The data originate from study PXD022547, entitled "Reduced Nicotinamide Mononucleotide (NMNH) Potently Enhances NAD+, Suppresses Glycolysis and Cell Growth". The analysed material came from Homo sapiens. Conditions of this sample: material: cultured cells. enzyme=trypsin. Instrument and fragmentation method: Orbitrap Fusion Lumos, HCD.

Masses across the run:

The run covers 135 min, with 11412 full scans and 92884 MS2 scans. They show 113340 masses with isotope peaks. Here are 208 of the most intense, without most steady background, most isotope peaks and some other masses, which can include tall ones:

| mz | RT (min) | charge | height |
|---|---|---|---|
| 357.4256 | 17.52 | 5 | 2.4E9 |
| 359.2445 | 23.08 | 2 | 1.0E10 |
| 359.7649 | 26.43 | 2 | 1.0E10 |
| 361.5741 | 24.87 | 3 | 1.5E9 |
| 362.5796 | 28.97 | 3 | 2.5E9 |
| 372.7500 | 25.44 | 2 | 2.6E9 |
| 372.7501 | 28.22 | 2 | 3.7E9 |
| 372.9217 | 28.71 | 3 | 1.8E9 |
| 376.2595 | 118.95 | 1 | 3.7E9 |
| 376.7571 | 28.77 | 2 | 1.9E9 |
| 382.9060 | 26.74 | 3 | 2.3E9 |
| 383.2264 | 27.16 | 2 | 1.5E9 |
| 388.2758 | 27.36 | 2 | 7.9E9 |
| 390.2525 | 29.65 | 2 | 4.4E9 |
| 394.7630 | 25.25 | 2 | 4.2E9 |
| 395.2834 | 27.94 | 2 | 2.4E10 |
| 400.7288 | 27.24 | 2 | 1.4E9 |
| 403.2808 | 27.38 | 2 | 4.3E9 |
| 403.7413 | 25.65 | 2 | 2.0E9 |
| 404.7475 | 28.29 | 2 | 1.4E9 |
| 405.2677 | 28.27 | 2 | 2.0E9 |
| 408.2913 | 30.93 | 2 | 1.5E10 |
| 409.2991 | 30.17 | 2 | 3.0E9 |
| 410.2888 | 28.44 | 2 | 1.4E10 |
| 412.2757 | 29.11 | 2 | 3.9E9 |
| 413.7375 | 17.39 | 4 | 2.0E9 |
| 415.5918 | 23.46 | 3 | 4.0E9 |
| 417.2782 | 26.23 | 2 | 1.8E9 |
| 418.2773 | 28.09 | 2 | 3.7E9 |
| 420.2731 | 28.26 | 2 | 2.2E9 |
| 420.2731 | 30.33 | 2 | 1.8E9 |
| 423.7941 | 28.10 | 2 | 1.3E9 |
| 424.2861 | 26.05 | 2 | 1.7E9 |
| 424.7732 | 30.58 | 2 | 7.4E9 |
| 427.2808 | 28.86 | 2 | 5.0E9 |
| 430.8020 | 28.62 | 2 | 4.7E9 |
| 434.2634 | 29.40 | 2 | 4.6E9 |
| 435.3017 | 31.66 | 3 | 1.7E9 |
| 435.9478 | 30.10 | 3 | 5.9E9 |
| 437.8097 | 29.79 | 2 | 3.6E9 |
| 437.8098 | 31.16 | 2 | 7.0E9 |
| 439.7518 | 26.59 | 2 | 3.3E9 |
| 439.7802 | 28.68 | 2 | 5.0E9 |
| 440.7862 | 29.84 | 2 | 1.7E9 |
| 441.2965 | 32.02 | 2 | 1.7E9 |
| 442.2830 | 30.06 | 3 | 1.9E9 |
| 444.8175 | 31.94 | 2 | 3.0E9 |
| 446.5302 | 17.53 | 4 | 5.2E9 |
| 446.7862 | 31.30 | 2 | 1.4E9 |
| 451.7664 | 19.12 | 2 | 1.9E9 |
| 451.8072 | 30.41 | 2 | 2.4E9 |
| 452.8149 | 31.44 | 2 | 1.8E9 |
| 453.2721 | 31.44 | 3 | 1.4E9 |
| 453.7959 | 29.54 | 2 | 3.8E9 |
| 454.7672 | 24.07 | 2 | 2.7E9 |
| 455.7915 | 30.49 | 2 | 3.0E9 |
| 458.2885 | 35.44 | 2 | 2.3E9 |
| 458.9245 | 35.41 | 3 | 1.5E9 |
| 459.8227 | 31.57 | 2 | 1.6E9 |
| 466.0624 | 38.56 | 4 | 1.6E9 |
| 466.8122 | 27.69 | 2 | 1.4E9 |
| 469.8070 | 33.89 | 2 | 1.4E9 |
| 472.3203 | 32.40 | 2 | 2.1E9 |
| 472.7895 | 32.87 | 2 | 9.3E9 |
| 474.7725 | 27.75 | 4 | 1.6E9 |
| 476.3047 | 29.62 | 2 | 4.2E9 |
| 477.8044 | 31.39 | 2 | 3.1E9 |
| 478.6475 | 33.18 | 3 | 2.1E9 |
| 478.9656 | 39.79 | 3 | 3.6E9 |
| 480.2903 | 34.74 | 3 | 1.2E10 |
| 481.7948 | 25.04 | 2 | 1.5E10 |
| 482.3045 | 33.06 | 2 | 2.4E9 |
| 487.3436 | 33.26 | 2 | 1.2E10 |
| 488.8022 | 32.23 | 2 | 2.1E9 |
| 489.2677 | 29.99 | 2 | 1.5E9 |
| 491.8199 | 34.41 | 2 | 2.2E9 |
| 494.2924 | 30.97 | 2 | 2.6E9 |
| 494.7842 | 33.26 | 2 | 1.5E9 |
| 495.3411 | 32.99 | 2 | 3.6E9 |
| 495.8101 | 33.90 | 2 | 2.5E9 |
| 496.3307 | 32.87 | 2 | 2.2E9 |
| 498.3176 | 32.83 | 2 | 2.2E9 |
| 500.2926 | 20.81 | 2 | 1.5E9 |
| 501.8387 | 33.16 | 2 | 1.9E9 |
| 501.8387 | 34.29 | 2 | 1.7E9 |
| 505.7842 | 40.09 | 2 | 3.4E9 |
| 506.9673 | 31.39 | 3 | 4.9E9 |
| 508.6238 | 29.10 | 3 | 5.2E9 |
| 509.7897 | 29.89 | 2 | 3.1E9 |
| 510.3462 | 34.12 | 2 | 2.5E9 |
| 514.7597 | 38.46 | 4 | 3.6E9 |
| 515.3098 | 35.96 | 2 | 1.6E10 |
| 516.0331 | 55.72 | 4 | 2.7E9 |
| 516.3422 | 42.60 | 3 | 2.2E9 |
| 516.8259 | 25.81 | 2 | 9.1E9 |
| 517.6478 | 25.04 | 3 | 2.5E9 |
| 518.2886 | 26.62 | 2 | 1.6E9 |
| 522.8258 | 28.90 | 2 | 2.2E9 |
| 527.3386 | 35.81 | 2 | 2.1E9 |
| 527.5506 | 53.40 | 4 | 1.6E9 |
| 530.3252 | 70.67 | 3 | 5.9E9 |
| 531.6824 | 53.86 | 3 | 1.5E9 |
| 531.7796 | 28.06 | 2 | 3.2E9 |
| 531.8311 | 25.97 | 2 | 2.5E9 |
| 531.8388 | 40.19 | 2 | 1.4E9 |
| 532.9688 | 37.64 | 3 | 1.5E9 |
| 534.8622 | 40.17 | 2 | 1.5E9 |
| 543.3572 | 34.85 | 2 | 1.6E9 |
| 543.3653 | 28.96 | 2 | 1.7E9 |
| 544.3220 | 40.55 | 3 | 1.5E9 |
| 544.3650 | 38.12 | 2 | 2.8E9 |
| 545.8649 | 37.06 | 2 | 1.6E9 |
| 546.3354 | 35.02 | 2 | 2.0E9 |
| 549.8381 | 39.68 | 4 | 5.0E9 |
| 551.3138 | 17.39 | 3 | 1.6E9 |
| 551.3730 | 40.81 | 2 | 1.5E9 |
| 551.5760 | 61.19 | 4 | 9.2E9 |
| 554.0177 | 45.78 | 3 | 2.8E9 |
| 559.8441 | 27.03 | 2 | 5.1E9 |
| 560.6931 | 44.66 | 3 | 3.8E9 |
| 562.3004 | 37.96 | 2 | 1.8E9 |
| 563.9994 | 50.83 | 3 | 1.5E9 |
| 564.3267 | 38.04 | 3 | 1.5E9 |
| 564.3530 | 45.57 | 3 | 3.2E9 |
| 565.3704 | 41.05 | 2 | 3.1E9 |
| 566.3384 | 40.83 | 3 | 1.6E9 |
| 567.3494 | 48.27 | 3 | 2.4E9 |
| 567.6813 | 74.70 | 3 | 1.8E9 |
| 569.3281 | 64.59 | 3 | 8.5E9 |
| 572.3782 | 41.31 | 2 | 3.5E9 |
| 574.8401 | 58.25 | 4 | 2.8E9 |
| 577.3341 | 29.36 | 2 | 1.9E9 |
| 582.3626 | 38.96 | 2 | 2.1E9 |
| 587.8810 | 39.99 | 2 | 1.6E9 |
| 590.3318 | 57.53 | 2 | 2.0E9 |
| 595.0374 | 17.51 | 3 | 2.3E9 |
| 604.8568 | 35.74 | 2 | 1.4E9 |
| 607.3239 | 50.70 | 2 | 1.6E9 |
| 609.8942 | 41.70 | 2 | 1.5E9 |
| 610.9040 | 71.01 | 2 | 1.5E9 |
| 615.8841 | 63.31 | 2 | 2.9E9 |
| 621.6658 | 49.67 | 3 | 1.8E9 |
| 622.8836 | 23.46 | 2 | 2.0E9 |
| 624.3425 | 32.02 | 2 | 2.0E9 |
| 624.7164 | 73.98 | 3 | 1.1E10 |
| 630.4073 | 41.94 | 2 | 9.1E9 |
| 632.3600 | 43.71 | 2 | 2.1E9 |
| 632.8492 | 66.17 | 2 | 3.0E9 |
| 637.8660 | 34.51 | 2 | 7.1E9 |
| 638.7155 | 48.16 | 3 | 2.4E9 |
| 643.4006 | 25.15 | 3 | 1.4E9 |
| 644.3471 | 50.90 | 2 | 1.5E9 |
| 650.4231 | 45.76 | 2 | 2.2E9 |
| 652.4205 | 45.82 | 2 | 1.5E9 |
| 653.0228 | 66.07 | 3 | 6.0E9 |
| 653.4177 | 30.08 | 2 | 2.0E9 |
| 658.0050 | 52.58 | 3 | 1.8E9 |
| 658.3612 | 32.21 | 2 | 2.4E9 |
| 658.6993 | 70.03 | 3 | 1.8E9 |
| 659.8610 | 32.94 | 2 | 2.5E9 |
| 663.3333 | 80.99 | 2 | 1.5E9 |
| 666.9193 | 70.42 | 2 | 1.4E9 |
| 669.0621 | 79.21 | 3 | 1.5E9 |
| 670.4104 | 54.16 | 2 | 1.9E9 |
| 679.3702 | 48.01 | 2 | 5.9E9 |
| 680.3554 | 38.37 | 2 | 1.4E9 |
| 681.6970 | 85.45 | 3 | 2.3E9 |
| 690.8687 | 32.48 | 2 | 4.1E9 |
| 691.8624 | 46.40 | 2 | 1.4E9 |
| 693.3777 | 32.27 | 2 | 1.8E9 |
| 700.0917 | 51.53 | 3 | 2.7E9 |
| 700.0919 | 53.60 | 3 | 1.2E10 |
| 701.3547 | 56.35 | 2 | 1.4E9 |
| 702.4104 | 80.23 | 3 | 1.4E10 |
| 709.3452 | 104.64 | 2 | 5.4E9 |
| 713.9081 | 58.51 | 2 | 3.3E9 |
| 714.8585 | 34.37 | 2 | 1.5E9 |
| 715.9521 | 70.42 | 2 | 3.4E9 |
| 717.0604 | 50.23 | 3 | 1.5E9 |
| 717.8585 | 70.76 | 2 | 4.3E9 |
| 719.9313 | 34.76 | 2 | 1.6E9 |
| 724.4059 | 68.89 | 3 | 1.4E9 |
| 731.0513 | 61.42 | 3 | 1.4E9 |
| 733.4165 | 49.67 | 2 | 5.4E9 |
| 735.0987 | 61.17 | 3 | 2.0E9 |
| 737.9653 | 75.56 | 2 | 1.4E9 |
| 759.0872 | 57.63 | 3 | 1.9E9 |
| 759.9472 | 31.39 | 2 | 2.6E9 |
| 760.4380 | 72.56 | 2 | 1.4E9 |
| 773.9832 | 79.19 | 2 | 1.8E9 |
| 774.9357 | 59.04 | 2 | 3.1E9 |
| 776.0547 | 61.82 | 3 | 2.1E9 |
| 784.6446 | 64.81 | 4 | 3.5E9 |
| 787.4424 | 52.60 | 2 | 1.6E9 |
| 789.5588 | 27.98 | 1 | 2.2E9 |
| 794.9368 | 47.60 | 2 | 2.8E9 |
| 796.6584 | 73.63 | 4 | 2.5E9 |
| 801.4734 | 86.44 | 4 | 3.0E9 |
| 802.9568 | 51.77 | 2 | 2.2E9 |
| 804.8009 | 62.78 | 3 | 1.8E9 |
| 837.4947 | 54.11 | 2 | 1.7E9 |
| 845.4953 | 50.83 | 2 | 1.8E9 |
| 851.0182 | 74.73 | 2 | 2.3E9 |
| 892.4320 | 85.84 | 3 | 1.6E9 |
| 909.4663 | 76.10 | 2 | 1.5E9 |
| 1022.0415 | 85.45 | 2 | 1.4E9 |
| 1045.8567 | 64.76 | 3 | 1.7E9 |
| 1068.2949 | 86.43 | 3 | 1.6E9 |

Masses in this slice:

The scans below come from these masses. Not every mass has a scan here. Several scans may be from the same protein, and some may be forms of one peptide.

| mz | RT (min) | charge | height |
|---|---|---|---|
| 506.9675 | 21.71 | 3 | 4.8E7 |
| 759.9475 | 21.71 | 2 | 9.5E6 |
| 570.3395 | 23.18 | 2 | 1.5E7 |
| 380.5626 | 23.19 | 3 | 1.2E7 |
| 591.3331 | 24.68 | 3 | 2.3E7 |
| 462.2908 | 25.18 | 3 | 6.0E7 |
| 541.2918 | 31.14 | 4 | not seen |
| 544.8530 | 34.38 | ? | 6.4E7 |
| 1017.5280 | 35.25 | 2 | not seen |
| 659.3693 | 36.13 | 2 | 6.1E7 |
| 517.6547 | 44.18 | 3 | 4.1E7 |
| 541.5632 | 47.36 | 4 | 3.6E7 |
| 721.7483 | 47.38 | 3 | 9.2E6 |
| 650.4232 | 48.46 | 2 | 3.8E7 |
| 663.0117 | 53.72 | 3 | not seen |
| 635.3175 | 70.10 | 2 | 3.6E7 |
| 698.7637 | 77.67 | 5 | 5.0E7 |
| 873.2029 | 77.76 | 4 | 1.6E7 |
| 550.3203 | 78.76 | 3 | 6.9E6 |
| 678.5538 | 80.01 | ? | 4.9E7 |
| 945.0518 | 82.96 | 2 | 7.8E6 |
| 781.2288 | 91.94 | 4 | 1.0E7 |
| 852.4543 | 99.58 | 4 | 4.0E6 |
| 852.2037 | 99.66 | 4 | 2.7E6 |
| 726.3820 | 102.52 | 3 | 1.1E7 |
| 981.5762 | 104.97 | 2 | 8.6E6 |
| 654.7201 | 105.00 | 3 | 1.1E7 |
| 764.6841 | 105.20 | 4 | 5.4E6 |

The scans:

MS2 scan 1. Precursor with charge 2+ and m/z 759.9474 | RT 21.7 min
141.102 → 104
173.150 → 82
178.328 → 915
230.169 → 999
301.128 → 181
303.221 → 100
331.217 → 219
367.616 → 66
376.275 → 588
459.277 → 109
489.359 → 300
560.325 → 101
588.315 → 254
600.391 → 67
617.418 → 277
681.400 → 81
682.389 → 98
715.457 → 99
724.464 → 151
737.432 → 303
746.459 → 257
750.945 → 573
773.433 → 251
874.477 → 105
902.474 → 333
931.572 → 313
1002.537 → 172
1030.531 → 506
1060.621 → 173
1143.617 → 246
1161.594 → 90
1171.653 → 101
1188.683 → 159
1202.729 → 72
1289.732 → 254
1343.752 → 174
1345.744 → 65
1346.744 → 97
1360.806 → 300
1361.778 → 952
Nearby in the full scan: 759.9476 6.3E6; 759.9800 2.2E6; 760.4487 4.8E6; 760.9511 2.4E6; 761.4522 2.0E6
Fragment assignments: y(1) = 376.275, y(2) = 489.359, y(3) = 617.418, y(7) = 1060.621, y(9) = 1188.683, b(1) = 331.217, b(3) = 459.277, b(7) = 902.474, b(8) = 1030.531, b(9) = 1143.617, y(3)-NH3 = 600.391, y(9)-NH3 = 1171.653, a(1) = 303.221, a(7) = 874.477, a(8) = 1002.537, p-H2O²⁺ = 750.945, whole tag = 230.169
Peptide candidates:
* (+229.16)-TAGDQISQIK(+229.16) (confidence 99%)

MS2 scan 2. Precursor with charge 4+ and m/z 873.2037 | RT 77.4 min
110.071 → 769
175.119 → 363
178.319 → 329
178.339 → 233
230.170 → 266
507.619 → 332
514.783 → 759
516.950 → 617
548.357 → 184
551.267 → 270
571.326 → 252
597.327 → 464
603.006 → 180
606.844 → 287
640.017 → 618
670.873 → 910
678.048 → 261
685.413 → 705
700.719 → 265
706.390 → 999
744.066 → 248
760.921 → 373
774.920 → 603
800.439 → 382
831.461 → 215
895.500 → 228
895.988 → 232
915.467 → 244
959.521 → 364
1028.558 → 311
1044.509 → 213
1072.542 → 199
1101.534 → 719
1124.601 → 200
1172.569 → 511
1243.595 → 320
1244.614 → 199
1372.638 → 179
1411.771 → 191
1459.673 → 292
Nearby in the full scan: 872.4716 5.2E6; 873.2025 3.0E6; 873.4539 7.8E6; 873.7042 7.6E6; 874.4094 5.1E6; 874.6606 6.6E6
Fragment assignments: y(1) = 175.119, y(4) = 548.357, y(5) = 685.413, y(6) = 800.439, y(7) = 915.467, y(8) = 1044.509, y(9) = 1101.534, y(9)²⁺ = 551.267, y(10) = 1172.569, y(11) = 1243.595, y(12) = 1372.638, y(13) = 1459.673, b(7) = 1028.558, b(7)²⁺ = 514.783, b(8)²⁺ = 571.326, b(9)²⁺ = 606.844, b(10)²⁺ = 670.873, b(11) = 1411.771, b(11)²⁺ = 706.390, b(12)²⁺ = 774.920, b(12)³⁺ = 516.950, b(13)²⁺ = 831.461, b(14)²⁺ = 895.500, b(14)³⁺ = 597.327, b(15)²⁺ = 959.521, b(15)³⁺ = 640.017, immonium H = 110.071, whole tag = 230.170
Peptide candidates:
* (+229.16)-RVEELGDLAQAHIQQLSEAAGEDDHFLIR (confidence 99%)

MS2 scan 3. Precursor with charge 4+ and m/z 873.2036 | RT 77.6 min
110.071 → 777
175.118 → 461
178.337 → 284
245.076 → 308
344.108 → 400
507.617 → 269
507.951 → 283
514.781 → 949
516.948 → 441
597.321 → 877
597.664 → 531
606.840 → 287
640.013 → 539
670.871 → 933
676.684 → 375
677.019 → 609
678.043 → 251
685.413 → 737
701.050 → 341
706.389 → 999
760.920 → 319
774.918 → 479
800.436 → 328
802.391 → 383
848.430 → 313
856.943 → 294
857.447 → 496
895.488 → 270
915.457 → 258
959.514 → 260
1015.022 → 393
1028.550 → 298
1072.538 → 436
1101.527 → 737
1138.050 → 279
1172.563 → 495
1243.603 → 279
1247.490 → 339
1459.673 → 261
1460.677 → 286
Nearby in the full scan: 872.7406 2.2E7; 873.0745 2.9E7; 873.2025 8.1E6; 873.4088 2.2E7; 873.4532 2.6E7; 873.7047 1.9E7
Same precursor as scan 2 and at about the same time. Recurring here: that scan's y(1), y(5), y(6), y(7), y(9), y(10), y(11) and y(13).
Fragment assignments: y(1) = 175.118, y(5) = 685.413, y(6) = 800.436, y(7) = 915.457, y(9) = 1101.527, y(10) = 1172.563, y(11) = 1243.603, y(13) = 1459.673, b(7) = 1028.550, b(7)²⁺ = 514.781, b(9)²⁺ = 606.840, b(10)²⁺ = 670.871, b(11)²⁺ = 706.389, b(12)²⁺ = 774.918, b(12)³⁺ = 516.948, b(14)²⁺ = 895.488, b(14)³⁺ = 597.321, b(15)²⁺ = 959.514, b(15)³⁺ = 640.013, int ED = 245.076, immonium H = 110.071, y(13)+i = 1460.677
Peptide candidates:
* (+229.16)-RVEELGDLAQAHIQQLSEAAGEDDHFLIR (confidence 99%)

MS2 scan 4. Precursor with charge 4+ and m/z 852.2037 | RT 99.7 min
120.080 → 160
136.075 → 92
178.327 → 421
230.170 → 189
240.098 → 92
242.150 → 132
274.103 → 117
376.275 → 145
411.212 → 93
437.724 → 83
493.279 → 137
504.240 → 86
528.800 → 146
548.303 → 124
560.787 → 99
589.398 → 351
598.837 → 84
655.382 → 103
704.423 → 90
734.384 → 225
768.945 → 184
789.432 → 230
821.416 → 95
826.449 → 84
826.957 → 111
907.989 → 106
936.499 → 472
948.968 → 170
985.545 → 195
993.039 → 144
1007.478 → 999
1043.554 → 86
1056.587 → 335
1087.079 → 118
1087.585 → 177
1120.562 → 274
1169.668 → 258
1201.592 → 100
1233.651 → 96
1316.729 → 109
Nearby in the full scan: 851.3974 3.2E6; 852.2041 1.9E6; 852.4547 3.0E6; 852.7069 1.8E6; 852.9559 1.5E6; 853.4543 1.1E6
Fragment assignments: y(1) = 376.275, y(3) = 589.398, y(4) = 704.423, y(8)²⁺ = 598.837, y(9)²⁺ = 655.382, y(11)²⁺ = 768.945, y(12)²⁺ = 826.449, y(13)²⁺ = 907.989, y(14)²⁺ = 936.499, y(15)²⁺ = 993.039, y(16)²⁺ = 1043.554, y(17)²⁺ = 1087.079, b(3) = 548.303, b(4) = 734.384, b(5) = 821.416, b(7) = 1007.478, b(8) = 1120.562, b(9) = 1233.651, int IQ = 242.150, int SAD = 274.103, immonium F = 120.080, immonium Y = 136.075, whole tag = 230.170, y(12)²⁺+i = 826.957, y(17)²⁺+i = 1087.585
Peptide candidates:
* (+229.16)-GNFWSADILSTIGYDNIIQHLNN(+0.98)GRK(+229.16) (confidence 99%)

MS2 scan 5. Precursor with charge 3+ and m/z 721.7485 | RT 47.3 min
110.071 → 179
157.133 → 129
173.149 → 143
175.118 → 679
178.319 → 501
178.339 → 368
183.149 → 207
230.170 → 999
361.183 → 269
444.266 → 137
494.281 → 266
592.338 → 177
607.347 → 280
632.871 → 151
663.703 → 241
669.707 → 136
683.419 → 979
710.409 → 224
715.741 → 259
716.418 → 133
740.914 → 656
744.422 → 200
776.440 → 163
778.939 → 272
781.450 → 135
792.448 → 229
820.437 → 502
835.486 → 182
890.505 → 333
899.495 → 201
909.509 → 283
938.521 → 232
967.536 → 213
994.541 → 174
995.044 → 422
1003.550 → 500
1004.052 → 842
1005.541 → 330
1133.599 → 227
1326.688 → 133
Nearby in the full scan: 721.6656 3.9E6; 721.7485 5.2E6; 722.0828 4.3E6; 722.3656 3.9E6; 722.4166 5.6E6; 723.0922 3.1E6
Fragment assignments: y(1) = 175.118, y(6) = 683.419, y(8) = 899.495, y(10)²⁺ = 710.409, y(11)²⁺ = 778.939, y(12)²⁺ = 835.486, b(2) = 494.281, b(4) = 744.422, b(6)²⁺ = 632.871, b(8)²⁺ = 740.914, b(9)²⁺ = 776.440, b(12)²⁺ = 938.521, p-H2O³⁺ = 715.741, immonium H = 110.071, whole tag = 230.170
Peptide candidates:
* (+229.16)-YTLHYK(+229.16)TDAPLNIR (confidence 99%)

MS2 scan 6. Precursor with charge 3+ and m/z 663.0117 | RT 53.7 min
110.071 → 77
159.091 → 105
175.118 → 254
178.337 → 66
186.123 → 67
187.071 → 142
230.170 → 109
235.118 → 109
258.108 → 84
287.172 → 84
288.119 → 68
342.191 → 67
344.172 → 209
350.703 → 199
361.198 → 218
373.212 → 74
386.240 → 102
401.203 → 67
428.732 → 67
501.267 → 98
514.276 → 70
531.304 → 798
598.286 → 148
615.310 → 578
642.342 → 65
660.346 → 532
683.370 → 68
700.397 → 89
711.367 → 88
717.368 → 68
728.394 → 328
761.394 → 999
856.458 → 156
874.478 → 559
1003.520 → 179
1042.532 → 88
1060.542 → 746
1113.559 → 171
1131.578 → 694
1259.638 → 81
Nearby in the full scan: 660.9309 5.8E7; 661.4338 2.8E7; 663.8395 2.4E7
Fragment assignments: no assignments
Peptide candidates: unknown

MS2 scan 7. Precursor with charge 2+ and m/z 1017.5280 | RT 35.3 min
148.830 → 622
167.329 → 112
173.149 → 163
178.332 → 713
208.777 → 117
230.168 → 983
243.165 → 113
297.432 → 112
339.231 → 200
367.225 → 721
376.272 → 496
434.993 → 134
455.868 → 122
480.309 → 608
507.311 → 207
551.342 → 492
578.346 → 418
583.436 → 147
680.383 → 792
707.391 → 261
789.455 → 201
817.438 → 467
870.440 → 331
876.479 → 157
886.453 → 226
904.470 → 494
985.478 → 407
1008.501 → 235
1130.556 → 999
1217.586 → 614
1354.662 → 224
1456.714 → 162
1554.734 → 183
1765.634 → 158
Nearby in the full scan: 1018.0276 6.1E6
Fragment assignments: y(1) = 376.272, y(2) = 507.311, y(3) = 578.346, y(4) = 707.391, y(5) = 870.440, y(7) = 1130.556, y(8) = 1217.586, y(9) = 1354.662, y(11) = 1554.734, b(1) = 367.225, b(2) = 480.309, b(3) = 551.342, b(4) = 680.383, b(5) = 817.438, b(6) = 904.470, b(10) = 1456.714, b(6)-H2O = 886.453, a(1) = 339.231, a(6) = 876.479, p-H2O²⁺ = 1008.501, whole tag = 230.168
Peptide candidates:
* (+229.16)-HLAEHSPYYEAMK(+229.16) (confidence 99%)

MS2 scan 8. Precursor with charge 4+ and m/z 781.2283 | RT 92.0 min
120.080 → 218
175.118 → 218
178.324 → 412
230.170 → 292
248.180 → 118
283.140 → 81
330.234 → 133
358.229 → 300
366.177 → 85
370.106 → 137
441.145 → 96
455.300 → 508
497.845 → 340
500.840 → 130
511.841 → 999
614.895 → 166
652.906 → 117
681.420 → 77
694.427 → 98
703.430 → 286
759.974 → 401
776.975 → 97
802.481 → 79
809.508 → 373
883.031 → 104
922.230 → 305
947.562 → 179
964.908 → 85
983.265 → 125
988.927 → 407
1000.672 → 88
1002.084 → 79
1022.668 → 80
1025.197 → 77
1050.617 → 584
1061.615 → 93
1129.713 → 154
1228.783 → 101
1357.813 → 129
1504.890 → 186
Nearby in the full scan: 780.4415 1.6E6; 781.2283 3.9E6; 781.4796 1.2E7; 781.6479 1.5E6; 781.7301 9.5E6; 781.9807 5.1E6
Fragment assignments: y(1) = 175.118, y(6) = 1000.672, y(6)²⁺ = 500.840, y(7) = 1129.713, y(8) = 1228.783, y(8)²⁺ = 614.895, y(9) = 1357.813, y(10) = 1504.890, y(11)²⁺ = 802.481, y(16)²⁺ = 1002.084, y(17)²⁺ = 1050.617, y(21)³⁺ = 922.230, b(2) = 358.229, b(5)²⁺ = 455.300, b(6) = 1022.668, b(6)²⁺ = 511.841, b(10)²⁺ = 652.906, b(11)²⁺ = 703.430, b(12)²⁺ = 759.974, b(13)²⁺ = 809.508, b(15)²⁺ = 947.562, b(17)²⁺ = 1061.615, b(22)³⁺ = 983.265, b(11)-H2O²⁺ = 694.427, a(2) = 330.234, p-NH3⁴⁺ = 776.975, int PGGA = 283.140, immonium F = 120.080, whole tag = 230.170
Peptide candidates:
* (+229.16)-GAPPK(+229.16)IPGGATLVFEVELLK(+229.16)IER (confidence 99%)

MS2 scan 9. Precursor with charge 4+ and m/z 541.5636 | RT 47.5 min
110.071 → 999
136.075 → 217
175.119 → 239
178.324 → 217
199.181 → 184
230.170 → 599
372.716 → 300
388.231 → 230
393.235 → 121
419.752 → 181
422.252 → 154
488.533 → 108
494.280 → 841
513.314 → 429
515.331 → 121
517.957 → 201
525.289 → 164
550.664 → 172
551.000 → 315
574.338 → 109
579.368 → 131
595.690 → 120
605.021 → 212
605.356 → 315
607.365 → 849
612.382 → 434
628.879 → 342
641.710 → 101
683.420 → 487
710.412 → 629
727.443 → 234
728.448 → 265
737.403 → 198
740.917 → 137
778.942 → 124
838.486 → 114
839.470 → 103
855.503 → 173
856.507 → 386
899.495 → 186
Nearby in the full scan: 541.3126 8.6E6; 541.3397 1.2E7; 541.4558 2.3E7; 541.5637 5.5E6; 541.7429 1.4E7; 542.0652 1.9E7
Same neutral mass as scan 5, at another charge and at about the same time. Recurring here: scan 5's b(2), b(8)²⁺, y(1), y(6), y(8), y(10)²⁺ and y(11)²⁺.
Fragment assignments: y(1) = 175.119, y(4) = 515.331, y(5) = 612.382, y(6) = 683.420, y(8) = 899.495, y(9)²⁺ = 628.879, y(10)²⁺ = 710.412, y(11)²⁺ = 778.942, b(1) = 393.235, b(2) = 494.280, b(3) = 607.365, b(4)²⁺ = 372.716, b(6)³⁺ = 422.252, b(8)²⁺ = 740.917, b(9)³⁺ = 517.957, a(3) = 579.368, int K(+229.16)TD = 574.338, int YK(+229.16)TD = 737.403, immonium H = 110.071, immonium Y = 136.075, whole tag = 230.170
Peptide candidates:
* (+229.16)-YTLHYK(+229.16)TDAPLNIR (confidence 99%)

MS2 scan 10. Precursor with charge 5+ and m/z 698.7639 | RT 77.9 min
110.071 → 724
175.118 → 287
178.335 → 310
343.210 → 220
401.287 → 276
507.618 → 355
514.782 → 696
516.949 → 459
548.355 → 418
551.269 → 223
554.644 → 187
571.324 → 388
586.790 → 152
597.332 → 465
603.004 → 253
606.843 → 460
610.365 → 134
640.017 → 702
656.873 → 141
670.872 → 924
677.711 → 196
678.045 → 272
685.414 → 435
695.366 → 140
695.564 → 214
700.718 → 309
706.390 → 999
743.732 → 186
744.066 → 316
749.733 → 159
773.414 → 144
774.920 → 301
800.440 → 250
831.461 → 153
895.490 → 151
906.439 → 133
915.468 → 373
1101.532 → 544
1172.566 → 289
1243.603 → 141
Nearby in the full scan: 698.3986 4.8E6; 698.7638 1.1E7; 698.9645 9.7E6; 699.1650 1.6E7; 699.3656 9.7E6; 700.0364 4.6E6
Same neutral mass as scan 3, in a different charge state and at about the same time. Recurring here: scan 3's b(15)³⁺, y(1), y(5), y(6), y(7), y(9), y(10) and y(11).
Fragment assignments: y(1) = 175.118, y(3) = 401.287, y(4) = 548.355, y(5) = 685.414, y(5)²⁺ = 343.210, y(6) = 800.440, y(7) = 915.468, y(9) = 1101.532, y(9)²⁺ = 551.269, y(10) = 1172.566, y(10)²⁺ = 586.790, y(11) = 1243.603, b(7)²⁺ = 514.782, b(8)²⁺ = 571.324, b(9)²⁺ = 606.843, b(10)²⁺ = 670.872, b(11)²⁺ = 706.390, b(12)²⁺ = 774.920, b(12)³⁺ = 516.949, b(13)²⁺ = 831.461, b(13)³⁺ = 554.644, b(14)²⁺ = 895.490, b(14)³⁺ = 597.332, b(15)³⁺ = 640.017, b(16)³⁺ = 677.711, b(18)³⁺ = 749.733, b(19)³⁺ = 773.414, y(16)-NH3²⁺ = 906.439, immonium H = 110.071, b(16)³⁺+i = 678.045
Peptide candidates:
* (+229.16)-RVEELGDLAQAHIQQLSEAAGEDDHFLIR (confidence 99%)

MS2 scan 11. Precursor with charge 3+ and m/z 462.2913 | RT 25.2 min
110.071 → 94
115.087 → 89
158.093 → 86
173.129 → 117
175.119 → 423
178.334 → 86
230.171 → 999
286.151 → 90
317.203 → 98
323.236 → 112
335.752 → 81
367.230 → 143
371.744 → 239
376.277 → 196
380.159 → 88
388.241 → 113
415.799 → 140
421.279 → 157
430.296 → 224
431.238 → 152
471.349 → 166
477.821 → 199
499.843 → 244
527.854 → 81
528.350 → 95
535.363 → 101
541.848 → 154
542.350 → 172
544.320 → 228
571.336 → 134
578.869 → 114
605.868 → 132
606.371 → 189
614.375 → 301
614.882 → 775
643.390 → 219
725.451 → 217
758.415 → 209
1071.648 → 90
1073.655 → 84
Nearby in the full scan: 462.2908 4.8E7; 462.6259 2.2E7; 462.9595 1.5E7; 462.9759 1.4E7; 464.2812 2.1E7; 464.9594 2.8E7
Fragment assignments: y(1) = 175.119, y(3) = 431.238, y(4) = 544.320, y(5) = 643.390, y(6) = 758.415, b(2) = 471.349, b(4)²⁺ = 371.744, b(5)²⁺ = 421.279, b(6)²⁺ = 477.821, b(7)²⁺ = 541.848, y(1)-NH3 = 158.093, y(2)-NH3 = 286.151, b(4)-NH3 = 725.451, whole tag = 230.171, b(7)²⁺+i = 542.350
Peptide candidates:
* (+229.16)-KLRDVLQQR (confidence 95%)

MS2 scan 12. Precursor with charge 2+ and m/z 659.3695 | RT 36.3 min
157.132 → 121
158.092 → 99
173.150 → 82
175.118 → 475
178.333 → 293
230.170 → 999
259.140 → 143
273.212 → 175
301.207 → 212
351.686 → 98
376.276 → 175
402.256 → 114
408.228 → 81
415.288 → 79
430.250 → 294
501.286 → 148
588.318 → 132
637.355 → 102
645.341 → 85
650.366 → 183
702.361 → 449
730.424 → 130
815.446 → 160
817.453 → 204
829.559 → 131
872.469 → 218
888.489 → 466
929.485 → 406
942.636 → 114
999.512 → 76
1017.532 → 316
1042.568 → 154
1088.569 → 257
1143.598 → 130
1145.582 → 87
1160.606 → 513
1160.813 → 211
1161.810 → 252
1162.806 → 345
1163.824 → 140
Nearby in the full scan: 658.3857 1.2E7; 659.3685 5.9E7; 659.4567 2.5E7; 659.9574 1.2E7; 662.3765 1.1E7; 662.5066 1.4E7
Fragment assignments: y(1) = 175.118, y(8) = 730.424, y(9) = 817.453, y(10) = 888.489, y(11) = 1017.532, b(1) = 301.207, b(2) = 430.250, b(3) = 501.286, b(4) = 588.318, b(5) = 645.341, b(6) = 702.361, b(7) = 815.446, b(8) = 872.469, b(9) = 929.485, b(10) = 1042.568, y(1)-NH3 = 158.092, y(2)-NH3 = 259.140, y(11)-H2O = 999.512, a(1) = 273.212, a(2) = 402.256, p-H2O²⁺ = 650.366, whole tag = 230.170
Peptide candidates:
* (+229.16)-AEASGGLGGLTR (confidence 99%)

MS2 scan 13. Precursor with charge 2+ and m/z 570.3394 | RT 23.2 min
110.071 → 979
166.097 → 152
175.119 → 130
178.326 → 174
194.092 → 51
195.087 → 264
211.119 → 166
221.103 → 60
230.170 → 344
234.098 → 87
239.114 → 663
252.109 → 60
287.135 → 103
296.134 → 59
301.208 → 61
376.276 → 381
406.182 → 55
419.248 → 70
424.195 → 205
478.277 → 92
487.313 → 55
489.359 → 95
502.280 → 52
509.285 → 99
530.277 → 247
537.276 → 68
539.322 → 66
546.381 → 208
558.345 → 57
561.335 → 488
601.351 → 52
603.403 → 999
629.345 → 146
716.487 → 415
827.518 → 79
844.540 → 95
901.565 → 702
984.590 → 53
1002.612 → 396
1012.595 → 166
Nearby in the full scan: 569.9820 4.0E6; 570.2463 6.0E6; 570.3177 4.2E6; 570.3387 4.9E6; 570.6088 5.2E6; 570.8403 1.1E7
Fragment assignments: y(1) = 376.276, y(2) = 489.359, y(3) = 546.381, y(4) = 603.403, y(5) = 716.487, y(6) = 844.540, y(7) = 901.565, y(8) = 1002.612, b(2) = 239.114, b(3) = 296.134, b(4) = 424.195, b(5) = 537.276, y(6)-NH3 = 827.518, b(2)-H2O = 221.103, b(4)-H2O = 406.182, a(2) = 211.119, a(5) = 509.285, p-H2O²⁺ = 561.335, int TGQ = 287.135, immonium H = 110.071, whole tag = 230.170
Peptide candidates:
* HTGQIGGLK(+229.16) (confidence 99%)

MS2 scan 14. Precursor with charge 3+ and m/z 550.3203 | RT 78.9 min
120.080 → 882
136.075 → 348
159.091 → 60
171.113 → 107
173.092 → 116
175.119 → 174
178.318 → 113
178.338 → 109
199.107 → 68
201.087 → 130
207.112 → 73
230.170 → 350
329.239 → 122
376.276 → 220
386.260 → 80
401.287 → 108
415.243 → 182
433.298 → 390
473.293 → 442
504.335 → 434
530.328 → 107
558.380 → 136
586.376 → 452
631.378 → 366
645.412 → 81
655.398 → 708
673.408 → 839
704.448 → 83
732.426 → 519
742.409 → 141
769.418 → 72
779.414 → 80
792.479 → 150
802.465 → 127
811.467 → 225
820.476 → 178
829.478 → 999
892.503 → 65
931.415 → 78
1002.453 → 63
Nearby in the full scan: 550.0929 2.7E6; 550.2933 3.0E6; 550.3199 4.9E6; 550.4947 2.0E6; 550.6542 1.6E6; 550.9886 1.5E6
Fragment assignments: y(1) = 175.119, y(3) = 401.287, y(4) = 530.328, y(5) = 631.378, y(6) = 732.426, y(7) = 829.478, y(7)²⁺ = 415.243, b(1) = 329.239, b(3) = 473.293, b(4) = 586.376, b(5) = 673.408, b(6) = 820.476, y(7)-H2O = 811.467, b(5)-H2O = 655.398, b(6)-H2O = 802.465, a(4) = 558.380, a(5) = 645.412, a(6) = 792.479, int GI = 171.113, int PT = 199.107, immonium F = 120.080, whole tag = 230.170
Peptide candidates:
* (+229.16)-VSGISFPTTELLR (confidence 99%)

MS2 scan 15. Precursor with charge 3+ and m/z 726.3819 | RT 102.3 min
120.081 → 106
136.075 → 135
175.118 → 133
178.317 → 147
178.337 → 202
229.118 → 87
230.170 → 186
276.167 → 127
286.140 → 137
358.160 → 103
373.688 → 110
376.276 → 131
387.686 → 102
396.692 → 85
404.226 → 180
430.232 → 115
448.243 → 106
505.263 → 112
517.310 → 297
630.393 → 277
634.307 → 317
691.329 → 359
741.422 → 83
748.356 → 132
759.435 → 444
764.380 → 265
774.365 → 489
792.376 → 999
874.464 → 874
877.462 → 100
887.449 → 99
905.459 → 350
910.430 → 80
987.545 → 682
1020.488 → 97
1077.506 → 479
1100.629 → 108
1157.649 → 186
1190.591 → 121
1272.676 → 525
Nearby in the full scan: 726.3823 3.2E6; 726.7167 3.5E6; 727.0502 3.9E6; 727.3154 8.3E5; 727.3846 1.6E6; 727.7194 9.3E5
Fragment assignments: y(1) = 175.118, y(2) = 276.167, y(3) = 404.226, y(4) = 517.310, y(5) = 630.393, y(6) = 759.435, y(7) = 874.464, y(8) = 987.545, y(9) = 1100.629, y(10) = 1157.649, y(11) = 1272.676, b(2) = 448.243, b(3) = 505.263, b(4) = 634.307, b(5) = 691.329, b(6) = 792.376, b(7) = 905.459, b(8) = 1020.488, b(9) = 1077.506, b(10) = 1190.591, y(6)-H2O = 741.422, b(2)-H2O = 430.232, b(6)-H2O = 774.365, b(7)-H2O = 887.449, a(6) = 764.380, a(7) = 877.462, int IN(+0.98) = 229.118, int IN(+0.98)G = 286.140, int LDE = 358.160, whole tag = 230.170
Peptide candidates:
* (+229.16)-SMGEGTIN(+0.98)GLLDELLQTR (confidence 99%)

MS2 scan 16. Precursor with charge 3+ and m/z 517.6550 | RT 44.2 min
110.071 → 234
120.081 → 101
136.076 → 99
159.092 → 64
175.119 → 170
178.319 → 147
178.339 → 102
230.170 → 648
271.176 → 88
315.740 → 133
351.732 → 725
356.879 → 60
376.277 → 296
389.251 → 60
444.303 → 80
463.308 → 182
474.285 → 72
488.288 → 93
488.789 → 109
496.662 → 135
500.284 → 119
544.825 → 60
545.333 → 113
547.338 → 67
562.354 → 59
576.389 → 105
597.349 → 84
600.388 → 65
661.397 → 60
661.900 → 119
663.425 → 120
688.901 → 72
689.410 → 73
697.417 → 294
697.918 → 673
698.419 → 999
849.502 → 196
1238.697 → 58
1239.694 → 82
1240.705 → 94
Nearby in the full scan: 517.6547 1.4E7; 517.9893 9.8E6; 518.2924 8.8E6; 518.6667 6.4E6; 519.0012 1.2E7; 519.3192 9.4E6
Fragment assignments: y(1) = 376.277, y(2) = 463.308, y(3) = 576.389, y(4) = 663.425, y(5) = 849.502, b(2)²⁺ = 351.732, b(4)²⁺ = 488.288, b(5)²⁺ = 544.825, immonium W = 159.092, whole tag = 230.170, b(4)²⁺+i = 488.789
Peptide candidates:
* (+229.16)-K(+229.16)DWSLSK(+229.16) (confidence 99%)

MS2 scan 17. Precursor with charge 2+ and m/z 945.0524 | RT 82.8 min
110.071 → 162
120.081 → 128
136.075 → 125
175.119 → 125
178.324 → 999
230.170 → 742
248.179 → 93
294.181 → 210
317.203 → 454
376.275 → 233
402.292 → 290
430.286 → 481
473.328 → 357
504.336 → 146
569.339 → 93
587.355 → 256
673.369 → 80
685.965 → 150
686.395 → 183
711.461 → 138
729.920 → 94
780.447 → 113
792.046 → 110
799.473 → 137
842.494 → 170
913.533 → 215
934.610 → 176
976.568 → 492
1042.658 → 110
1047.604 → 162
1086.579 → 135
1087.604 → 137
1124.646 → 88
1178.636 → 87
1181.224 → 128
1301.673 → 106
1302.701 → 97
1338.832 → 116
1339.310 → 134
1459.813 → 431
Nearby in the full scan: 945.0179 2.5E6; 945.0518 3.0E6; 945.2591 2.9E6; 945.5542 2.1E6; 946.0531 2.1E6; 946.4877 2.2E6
Fragment assignments: y(1) = 376.275, y(2) = 504.336, y(4) = 780.447, y(6) = 976.568, y(7) = 1047.604, y(8) = 1178.636, y(11) = 1459.813, b(1) = 317.203, b(2) = 430.286, b(5) = 711.461, b(6) = 842.494, b(7) = 913.533, y(10)-NH3²⁺ = 673.369, a(2) = 402.292, immonium F = 120.081, whole tag = 230.170
Peptide candidates:
* (+229.16)-SIPLAMAPVFEQK(+229.16) (confidence 99%)

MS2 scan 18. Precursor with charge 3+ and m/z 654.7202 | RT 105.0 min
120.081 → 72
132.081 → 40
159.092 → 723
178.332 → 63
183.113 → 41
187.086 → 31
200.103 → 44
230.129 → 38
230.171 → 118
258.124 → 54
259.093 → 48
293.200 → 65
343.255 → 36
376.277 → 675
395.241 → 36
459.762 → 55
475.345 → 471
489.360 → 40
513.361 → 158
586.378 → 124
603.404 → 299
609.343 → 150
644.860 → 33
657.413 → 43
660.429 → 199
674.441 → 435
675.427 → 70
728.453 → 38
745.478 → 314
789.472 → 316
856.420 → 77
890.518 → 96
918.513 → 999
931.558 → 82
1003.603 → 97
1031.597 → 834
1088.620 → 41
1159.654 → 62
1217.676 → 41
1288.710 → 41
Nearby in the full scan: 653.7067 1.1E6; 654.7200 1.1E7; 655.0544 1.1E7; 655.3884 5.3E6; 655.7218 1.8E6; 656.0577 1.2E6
Fragment assignments: y(1) = 376.277, y(2) = 475.345, y(3) = 603.404, y(4) = 674.441, y(5) = 745.478, y(6) = 931.558, b(1) = 343.255, b(3) = 513.361, b(4) = 660.429, b(5) = 789.472, b(6) = 918.513, b(7) = 1031.597, b(8) = 1217.676, b(9) = 1288.710, y(3)-NH3 = 586.378, y(4)-NH3 = 657.413, y(5)-NH3 = 728.453, a(6) = 890.518, a(7) = 1003.603, int AQ = 200.103, int WA-CO = 230.129, int WA = 258.124, int EE = 259.093, immonium F = 120.081, immonium W = 159.092, whole tag = 230.171
Peptide candidates:
* (+229.16)-LGLFEELWAAQVK(+229.16) (confidence 99%)

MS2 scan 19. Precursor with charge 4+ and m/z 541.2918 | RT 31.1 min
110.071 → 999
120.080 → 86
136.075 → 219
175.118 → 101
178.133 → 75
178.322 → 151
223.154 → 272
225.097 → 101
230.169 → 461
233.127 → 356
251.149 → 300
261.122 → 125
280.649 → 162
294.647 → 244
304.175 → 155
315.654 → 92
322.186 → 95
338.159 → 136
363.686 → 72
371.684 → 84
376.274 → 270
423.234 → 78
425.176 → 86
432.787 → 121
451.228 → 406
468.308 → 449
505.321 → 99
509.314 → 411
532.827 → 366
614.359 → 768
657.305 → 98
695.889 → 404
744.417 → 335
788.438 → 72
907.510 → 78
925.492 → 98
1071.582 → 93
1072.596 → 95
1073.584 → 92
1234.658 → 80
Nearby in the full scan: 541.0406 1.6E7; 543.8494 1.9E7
Fragment assignments: y(1) = 376.274, y(3)²⁺ = 432.787, y(4)²⁺ = 468.308, y(5)²⁺ = 532.827, y(6)²⁺ = 614.359, y(7)²⁺ = 695.889, y(8)²⁺ = 744.417, b(2) = 251.149, b(3) = 322.186, b(4) = 451.228, b(5)²⁺ = 294.647, b(6)²⁺ = 338.159, b(3)-H2O = 304.175, b(6)-H2O = 657.305, a(2) = 223.154, a(4) = 423.234, int HS = 225.097, int PY-CO = 233.127, int PY = 261.122, int AEHS = 425.176, immonium H = 110.071, immonium Y = 136.075, whole tag = 230.169
Peptide candidates:
* HLAEHSPYYEAMK(+229.16)K(+229.16) (confidence 99%)

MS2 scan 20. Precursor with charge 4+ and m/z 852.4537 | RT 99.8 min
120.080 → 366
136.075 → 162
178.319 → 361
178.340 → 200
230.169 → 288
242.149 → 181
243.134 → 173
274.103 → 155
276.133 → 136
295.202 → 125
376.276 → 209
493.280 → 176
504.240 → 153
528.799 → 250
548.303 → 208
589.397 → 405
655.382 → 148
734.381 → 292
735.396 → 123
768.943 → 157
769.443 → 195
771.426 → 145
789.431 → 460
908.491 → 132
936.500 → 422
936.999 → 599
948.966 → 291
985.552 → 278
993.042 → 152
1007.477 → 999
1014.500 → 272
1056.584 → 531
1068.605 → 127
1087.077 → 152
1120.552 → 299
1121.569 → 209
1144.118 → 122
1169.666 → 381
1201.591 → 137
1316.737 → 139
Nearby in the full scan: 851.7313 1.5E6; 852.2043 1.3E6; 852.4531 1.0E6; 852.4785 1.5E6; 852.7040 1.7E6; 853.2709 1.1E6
Fragment assignments: y(1) = 376.276, y(3) = 589.397, y(3)²⁺ = 295.202, y(7) = 1068.605, y(9)²⁺ = 655.382, y(11)²⁺ = 768.943, y(14)²⁺ = 936.500, y(15)²⁺ = 993.042, y(17)²⁺ = 1087.077, b(3) = 548.303, b(4) = 734.381, b(7) = 1007.477, b(8) = 1120.552, int IQ = 242.149, int SAD = 274.103, immonium F = 120.080, immonium Y = 136.075, whole tag = 230.169, y(11)²⁺+i = 769.443, y(14)²⁺+i = 936.999
Peptide candidates:
* (+229.16)-GNFWSADILSTIGYDNIIQHLNN(+0.98)GRK(+229.16) isolated at M+1 (confidence 65%)

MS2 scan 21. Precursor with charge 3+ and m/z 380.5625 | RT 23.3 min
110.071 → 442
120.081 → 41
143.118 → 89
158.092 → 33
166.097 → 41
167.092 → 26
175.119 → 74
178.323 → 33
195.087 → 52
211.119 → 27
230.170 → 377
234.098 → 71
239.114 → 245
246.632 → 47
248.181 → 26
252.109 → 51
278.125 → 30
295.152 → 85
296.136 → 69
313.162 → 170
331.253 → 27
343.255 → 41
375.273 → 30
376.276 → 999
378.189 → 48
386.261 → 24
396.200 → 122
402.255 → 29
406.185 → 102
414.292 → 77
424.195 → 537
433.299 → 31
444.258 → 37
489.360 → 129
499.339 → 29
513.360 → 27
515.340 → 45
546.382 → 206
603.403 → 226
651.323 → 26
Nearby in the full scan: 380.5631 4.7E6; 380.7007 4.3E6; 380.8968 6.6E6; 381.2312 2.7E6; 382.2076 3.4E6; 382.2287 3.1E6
The same neutral mass as scan 13, in a different charge state and at about the same time. Shared peaks include that scan's b(2), b(3), b(4), y(1), y(2), y(3) and y(4).
Fragment assignments: y(1) = 376.276, y(2) = 489.360, y(3) = 546.382, y(4) = 603.403, b(2) = 239.114, b(3) = 296.136, b(4) = 424.195, b(7) = 651.323, b(3)-H2O = 278.125, b(4)-H2O = 406.185, a(2) = 211.119, a(4) = 396.200, immonium H = 110.071, whole tag = 230.170
Peptide candidates:
* HTGQIGGLK(+229.16) (confidence 99%)

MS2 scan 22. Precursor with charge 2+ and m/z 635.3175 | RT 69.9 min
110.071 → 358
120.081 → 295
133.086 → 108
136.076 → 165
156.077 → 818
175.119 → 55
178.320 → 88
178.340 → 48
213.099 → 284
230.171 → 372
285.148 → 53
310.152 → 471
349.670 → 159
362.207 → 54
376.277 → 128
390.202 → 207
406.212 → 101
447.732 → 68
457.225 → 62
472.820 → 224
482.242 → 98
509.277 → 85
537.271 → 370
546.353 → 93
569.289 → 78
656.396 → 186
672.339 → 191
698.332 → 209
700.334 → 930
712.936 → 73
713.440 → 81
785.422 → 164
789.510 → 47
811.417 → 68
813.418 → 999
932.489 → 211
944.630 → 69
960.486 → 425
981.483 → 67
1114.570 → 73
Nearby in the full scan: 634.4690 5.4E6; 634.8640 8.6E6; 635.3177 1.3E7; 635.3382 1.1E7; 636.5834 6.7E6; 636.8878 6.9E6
Fragment assignments: y(1) = 156.077, y(2) = 213.099, y(3) = 310.152, y(4) = 457.225, b(1) = 390.202, b(2) = 537.271, b(3) = 700.334, b(4) = 813.418, b(5) = 960.486, b(7) = 1114.570, a(1) = 362.207, a(2) = 509.277, a(3) = 672.339, a(4) = 785.422, a(5) = 932.489, immonium H = 110.071, immonium F = 120.081, immonium Y = 136.076, whole tag = 230.171
Peptide candidates:
* (+229.16)-C(+57.02)FYLFPGH (confidence 99%)
Likely also present: (+229.16)-HSDELTSLLGYFPNK(+229.16)K(+229.16) (4+, m/z 634.86): y(1) = 376.277, b(3) = 569.289, b(4) = 698.332, b(5) = 811.417, y(4) = 944.630

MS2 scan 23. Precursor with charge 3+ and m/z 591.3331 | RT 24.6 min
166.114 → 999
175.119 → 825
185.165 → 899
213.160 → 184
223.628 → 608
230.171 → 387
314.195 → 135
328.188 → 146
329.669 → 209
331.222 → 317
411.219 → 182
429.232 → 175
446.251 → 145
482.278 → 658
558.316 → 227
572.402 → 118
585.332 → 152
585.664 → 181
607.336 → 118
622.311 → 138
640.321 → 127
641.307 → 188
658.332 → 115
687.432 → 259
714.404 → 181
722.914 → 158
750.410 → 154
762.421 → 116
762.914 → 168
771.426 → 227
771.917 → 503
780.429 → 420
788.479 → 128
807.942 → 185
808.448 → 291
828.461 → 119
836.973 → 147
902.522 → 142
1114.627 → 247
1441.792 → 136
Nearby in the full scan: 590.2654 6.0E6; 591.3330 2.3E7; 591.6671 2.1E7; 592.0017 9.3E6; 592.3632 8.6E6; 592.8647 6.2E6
Fragment assignments: y(1) = 175.119, b(2) = 446.251, b(8)²⁺ = 607.336, a(1) = 331.222, p-H2O³⁺ = 585.332, p-NH3³⁺ = 585.664, whole tag = 230.171
Peptide candidates:
* (+229.16)-ESLYLQLHGDLVR (confidence 50%)
* (+229.16)-GAGSARGARGTAAAAAAR (confidence 15%)
More than one peptide fits the precursor and some of the fragments.

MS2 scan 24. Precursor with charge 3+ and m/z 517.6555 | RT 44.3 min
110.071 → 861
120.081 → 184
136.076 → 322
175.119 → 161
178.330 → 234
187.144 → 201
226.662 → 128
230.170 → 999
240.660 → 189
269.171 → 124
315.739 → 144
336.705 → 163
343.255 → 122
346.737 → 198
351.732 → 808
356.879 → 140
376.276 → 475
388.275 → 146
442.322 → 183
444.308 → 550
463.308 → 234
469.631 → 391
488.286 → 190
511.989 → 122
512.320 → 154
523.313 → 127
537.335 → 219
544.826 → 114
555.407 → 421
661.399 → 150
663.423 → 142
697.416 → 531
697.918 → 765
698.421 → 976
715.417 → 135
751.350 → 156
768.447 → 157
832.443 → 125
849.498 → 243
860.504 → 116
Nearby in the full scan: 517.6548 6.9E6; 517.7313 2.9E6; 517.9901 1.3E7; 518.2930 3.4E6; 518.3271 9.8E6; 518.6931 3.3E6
The same precursor as scan 16 and at about the same time. The peaks in common include scan 16's b(2)²⁺, b(4)²⁺, b(5)²⁺, y(1), y(2), y(4) and y(5).
Fragment assignments: y(1) = 376.276, y(2) = 463.308, y(4) = 663.423, y(5) = 849.498, b(2)²⁺ = 351.732, b(4)²⁺ = 488.286, b(5)²⁺ = 544.826, whole tag = 230.170
Peptide candidates:
* (+229.16)-K(+229.16)DWSLSK(+229.16) (confidence 99%)

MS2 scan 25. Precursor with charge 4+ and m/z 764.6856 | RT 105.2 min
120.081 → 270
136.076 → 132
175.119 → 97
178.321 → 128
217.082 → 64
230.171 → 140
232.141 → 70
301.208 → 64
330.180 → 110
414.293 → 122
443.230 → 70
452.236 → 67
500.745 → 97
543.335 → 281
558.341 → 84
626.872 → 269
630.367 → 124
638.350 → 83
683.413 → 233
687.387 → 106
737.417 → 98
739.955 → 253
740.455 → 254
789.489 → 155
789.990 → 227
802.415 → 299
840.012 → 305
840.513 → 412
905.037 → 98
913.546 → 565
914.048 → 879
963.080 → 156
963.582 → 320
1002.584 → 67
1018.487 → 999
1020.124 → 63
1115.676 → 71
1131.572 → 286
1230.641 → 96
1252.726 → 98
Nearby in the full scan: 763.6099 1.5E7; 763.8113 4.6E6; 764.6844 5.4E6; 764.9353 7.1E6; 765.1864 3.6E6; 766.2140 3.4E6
Fragment assignments: y(1) = 175.119, y(6) = 1002.584, y(7) = 1115.676, y(7)²⁺ = 558.341, y(8) = 1252.726, y(8)²⁺ = 626.872, y(9)²⁺ = 683.413, y(10)²⁺ = 739.955, y(11)²⁺ = 789.489, y(12)²⁺ = 840.012, y(13)²⁺ = 913.546, y(14)²⁺ = 963.080, b(1) = 301.208, b(2) = 414.293, b(3) = 543.335, b(4) = 630.367, b(5) = 687.387, b(6) = 802.415, b(8) = 1018.487, b(9) = 1131.572, b(10) = 1230.641, y(13)-NH3²⁺ = 905.037, int ES = 217.082, immonium F = 120.081, whole tag = 230.171, y(10)²⁺+i = 740.455, y(11)²⁺+i = 789.990, y(12)²⁺+i = 840.513, y(13)²⁺+i = 914.048, y(14)²⁺+i = 963.582
Peptide candidates:
* (+229.16)-AIESGDTDLVFTVLLHLK(+229.16)NELNR (confidence 99%)

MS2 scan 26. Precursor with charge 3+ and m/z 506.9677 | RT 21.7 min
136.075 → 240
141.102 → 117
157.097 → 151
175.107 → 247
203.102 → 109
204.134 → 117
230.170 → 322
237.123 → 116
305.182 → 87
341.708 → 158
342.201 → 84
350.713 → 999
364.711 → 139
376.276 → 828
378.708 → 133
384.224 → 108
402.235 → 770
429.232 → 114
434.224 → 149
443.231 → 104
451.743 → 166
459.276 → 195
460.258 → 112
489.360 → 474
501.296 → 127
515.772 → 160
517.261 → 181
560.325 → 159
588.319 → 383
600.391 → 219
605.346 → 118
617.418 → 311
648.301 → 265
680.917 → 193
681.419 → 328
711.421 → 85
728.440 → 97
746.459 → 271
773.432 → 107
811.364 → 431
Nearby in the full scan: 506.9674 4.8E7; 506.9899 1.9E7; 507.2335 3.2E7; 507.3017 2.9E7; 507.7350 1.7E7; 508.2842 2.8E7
Same neutral mass as scan 1, in a different charge state and at about the same time. The peaks in common include that scan's b(3), y(1), y(2) and y(3).
Fragment assignments: y(1) = 376.276, y(2) = 489.360, y(3) = 617.418, b(3) = 459.276, y(3)-NH3 = 600.391, p-NH3³⁺ = 501.296, whole tag = 230.170
Peptide candidates:
* (+229.16)-TAGDQISQIK(+229.16) (confidence 80%)
* (+229.16)-NATDIASQIK(+229.16) (confidence 10%)
More than one peptide fits the precursor and some of the fragments.

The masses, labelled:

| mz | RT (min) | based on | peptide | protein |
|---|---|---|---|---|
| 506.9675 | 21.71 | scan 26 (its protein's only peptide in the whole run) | (+229.16)-TAGDQISQIK(+229.16) (uncertain) | NEB, if the peptide is right (rests on one peptide) |
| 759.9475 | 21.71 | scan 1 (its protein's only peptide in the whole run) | (+229.16)-TAGDQISQIK(+229.16) | NEB (rests on one peptide) |
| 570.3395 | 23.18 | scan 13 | HTGQIGGLK(+229.16) | TARS2 |
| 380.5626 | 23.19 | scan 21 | HTGQIGGLK(+229.16) | TARS2 |
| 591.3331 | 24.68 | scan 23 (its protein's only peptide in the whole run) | (+229.16)-ESLYLQLHGDLVR (uncertain) | PHLPP2, if the peptide is right (rests on one peptide) |
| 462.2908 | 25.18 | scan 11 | (+229.16)-KLRDVLQQR | TRAP1 |
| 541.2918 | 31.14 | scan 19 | HLAEHSPYYEAMK(+229.16)K(+229.16) | TRAP1 |
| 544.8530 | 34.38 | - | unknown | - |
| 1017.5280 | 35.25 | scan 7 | (+229.16)-HLAEHSPYYEAMK(+229.16) | TRAP1 |
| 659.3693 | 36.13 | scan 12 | (+229.16)-AEASGGLGGLTR | TARS2 |
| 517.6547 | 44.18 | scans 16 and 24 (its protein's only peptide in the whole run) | (+229.16)-K(+229.16)DWSLSK(+229.16) | DOCK5 (rests on one peptide) |
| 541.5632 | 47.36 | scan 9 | (+229.16)-YTLHYK(+229.16)TDAPLNIR | TRAP1 |
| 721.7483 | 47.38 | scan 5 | (+229.16)-YTLHYK(+229.16)TDAPLNIR | TRAP1 |
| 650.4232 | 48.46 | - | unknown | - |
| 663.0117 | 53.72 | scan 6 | unknown | - |
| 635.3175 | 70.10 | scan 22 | (+229.16)-C(+57.02)FYLFPGH | CASP1 |
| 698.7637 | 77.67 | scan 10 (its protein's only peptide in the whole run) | (+229.16)-RVEELGDLAQAHIQQLSEAAGEDDHFLIR | RIMOC1 (rests on one peptide) |
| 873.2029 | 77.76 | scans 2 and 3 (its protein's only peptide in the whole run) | (+229.16)-RVEELGDLAQAHIQQLSEAAGEDDHFLIR | RIMOC1 (rests on one peptide) |
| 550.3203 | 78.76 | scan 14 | (+229.16)-VSGISFPTTELLR | TARS2 |
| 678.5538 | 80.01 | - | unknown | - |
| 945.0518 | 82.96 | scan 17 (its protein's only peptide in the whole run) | (+229.16)-SIPLAMAPVFEQK(+229.16) | COPG2 (rests on one peptide) |
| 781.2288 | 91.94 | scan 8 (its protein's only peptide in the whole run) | (+229.16)-GAPPK(+229.16)IPGGATLVFEVELLK(+229.16)IER | FKBP2 (rests on one peptide) |
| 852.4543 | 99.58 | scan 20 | (+229.16)-GNFWSADILSTIGYDNIIQHLNN(+0.98)GRK(+229.16) isolated at M+1 (uncertain) | PSTPIP2, if the peptide is right |
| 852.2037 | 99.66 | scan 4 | (+229.16)-GNFWSADILSTIGYDNIIQHLNN(+0.98)GRK(+229.16) | PSTPIP2 |
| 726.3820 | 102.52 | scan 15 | (+229.16)-SMGEGTIN(+0.98)GLLDELLQTR | CASP1 (or a close relative) |
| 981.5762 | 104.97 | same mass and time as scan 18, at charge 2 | (+229.16)-LGLFEELWAAQVK(+229.16) | TARS2 |
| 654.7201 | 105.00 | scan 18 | (+229.16)-LGLFEELWAAQVK(+229.16) | TARS2 |
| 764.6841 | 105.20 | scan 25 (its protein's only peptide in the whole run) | (+229.16)-AIESGDTDLVFTVLLHLK(+229.16)NELNR | VPS16 (rests on one peptide) |

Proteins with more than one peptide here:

- Scans 5, 7, 9, 11 and 19: 4 peptides of Heat shock protein 75 kDa, mitochondrial (TRAP1, Q12931). These scans cover residues 327-340, 413-421 and 506-519 of its 704 residues.
- Scans 12, 13, 14, 18 and 21: 4 peptides of Threonine--tRNA ligase, mitochondrial (TARS2, Q9BW92). These scans cover residues 36-48, 247-255, 276-288 and 439-450 of its 718 residues.
- Scans 15 and 22: 2 peptides of Caspase-1 (CASP1, P29466). These scans cover residues 16-33 and 397-404 of its 404 residues. 1 of the peptides could also come from a close relative.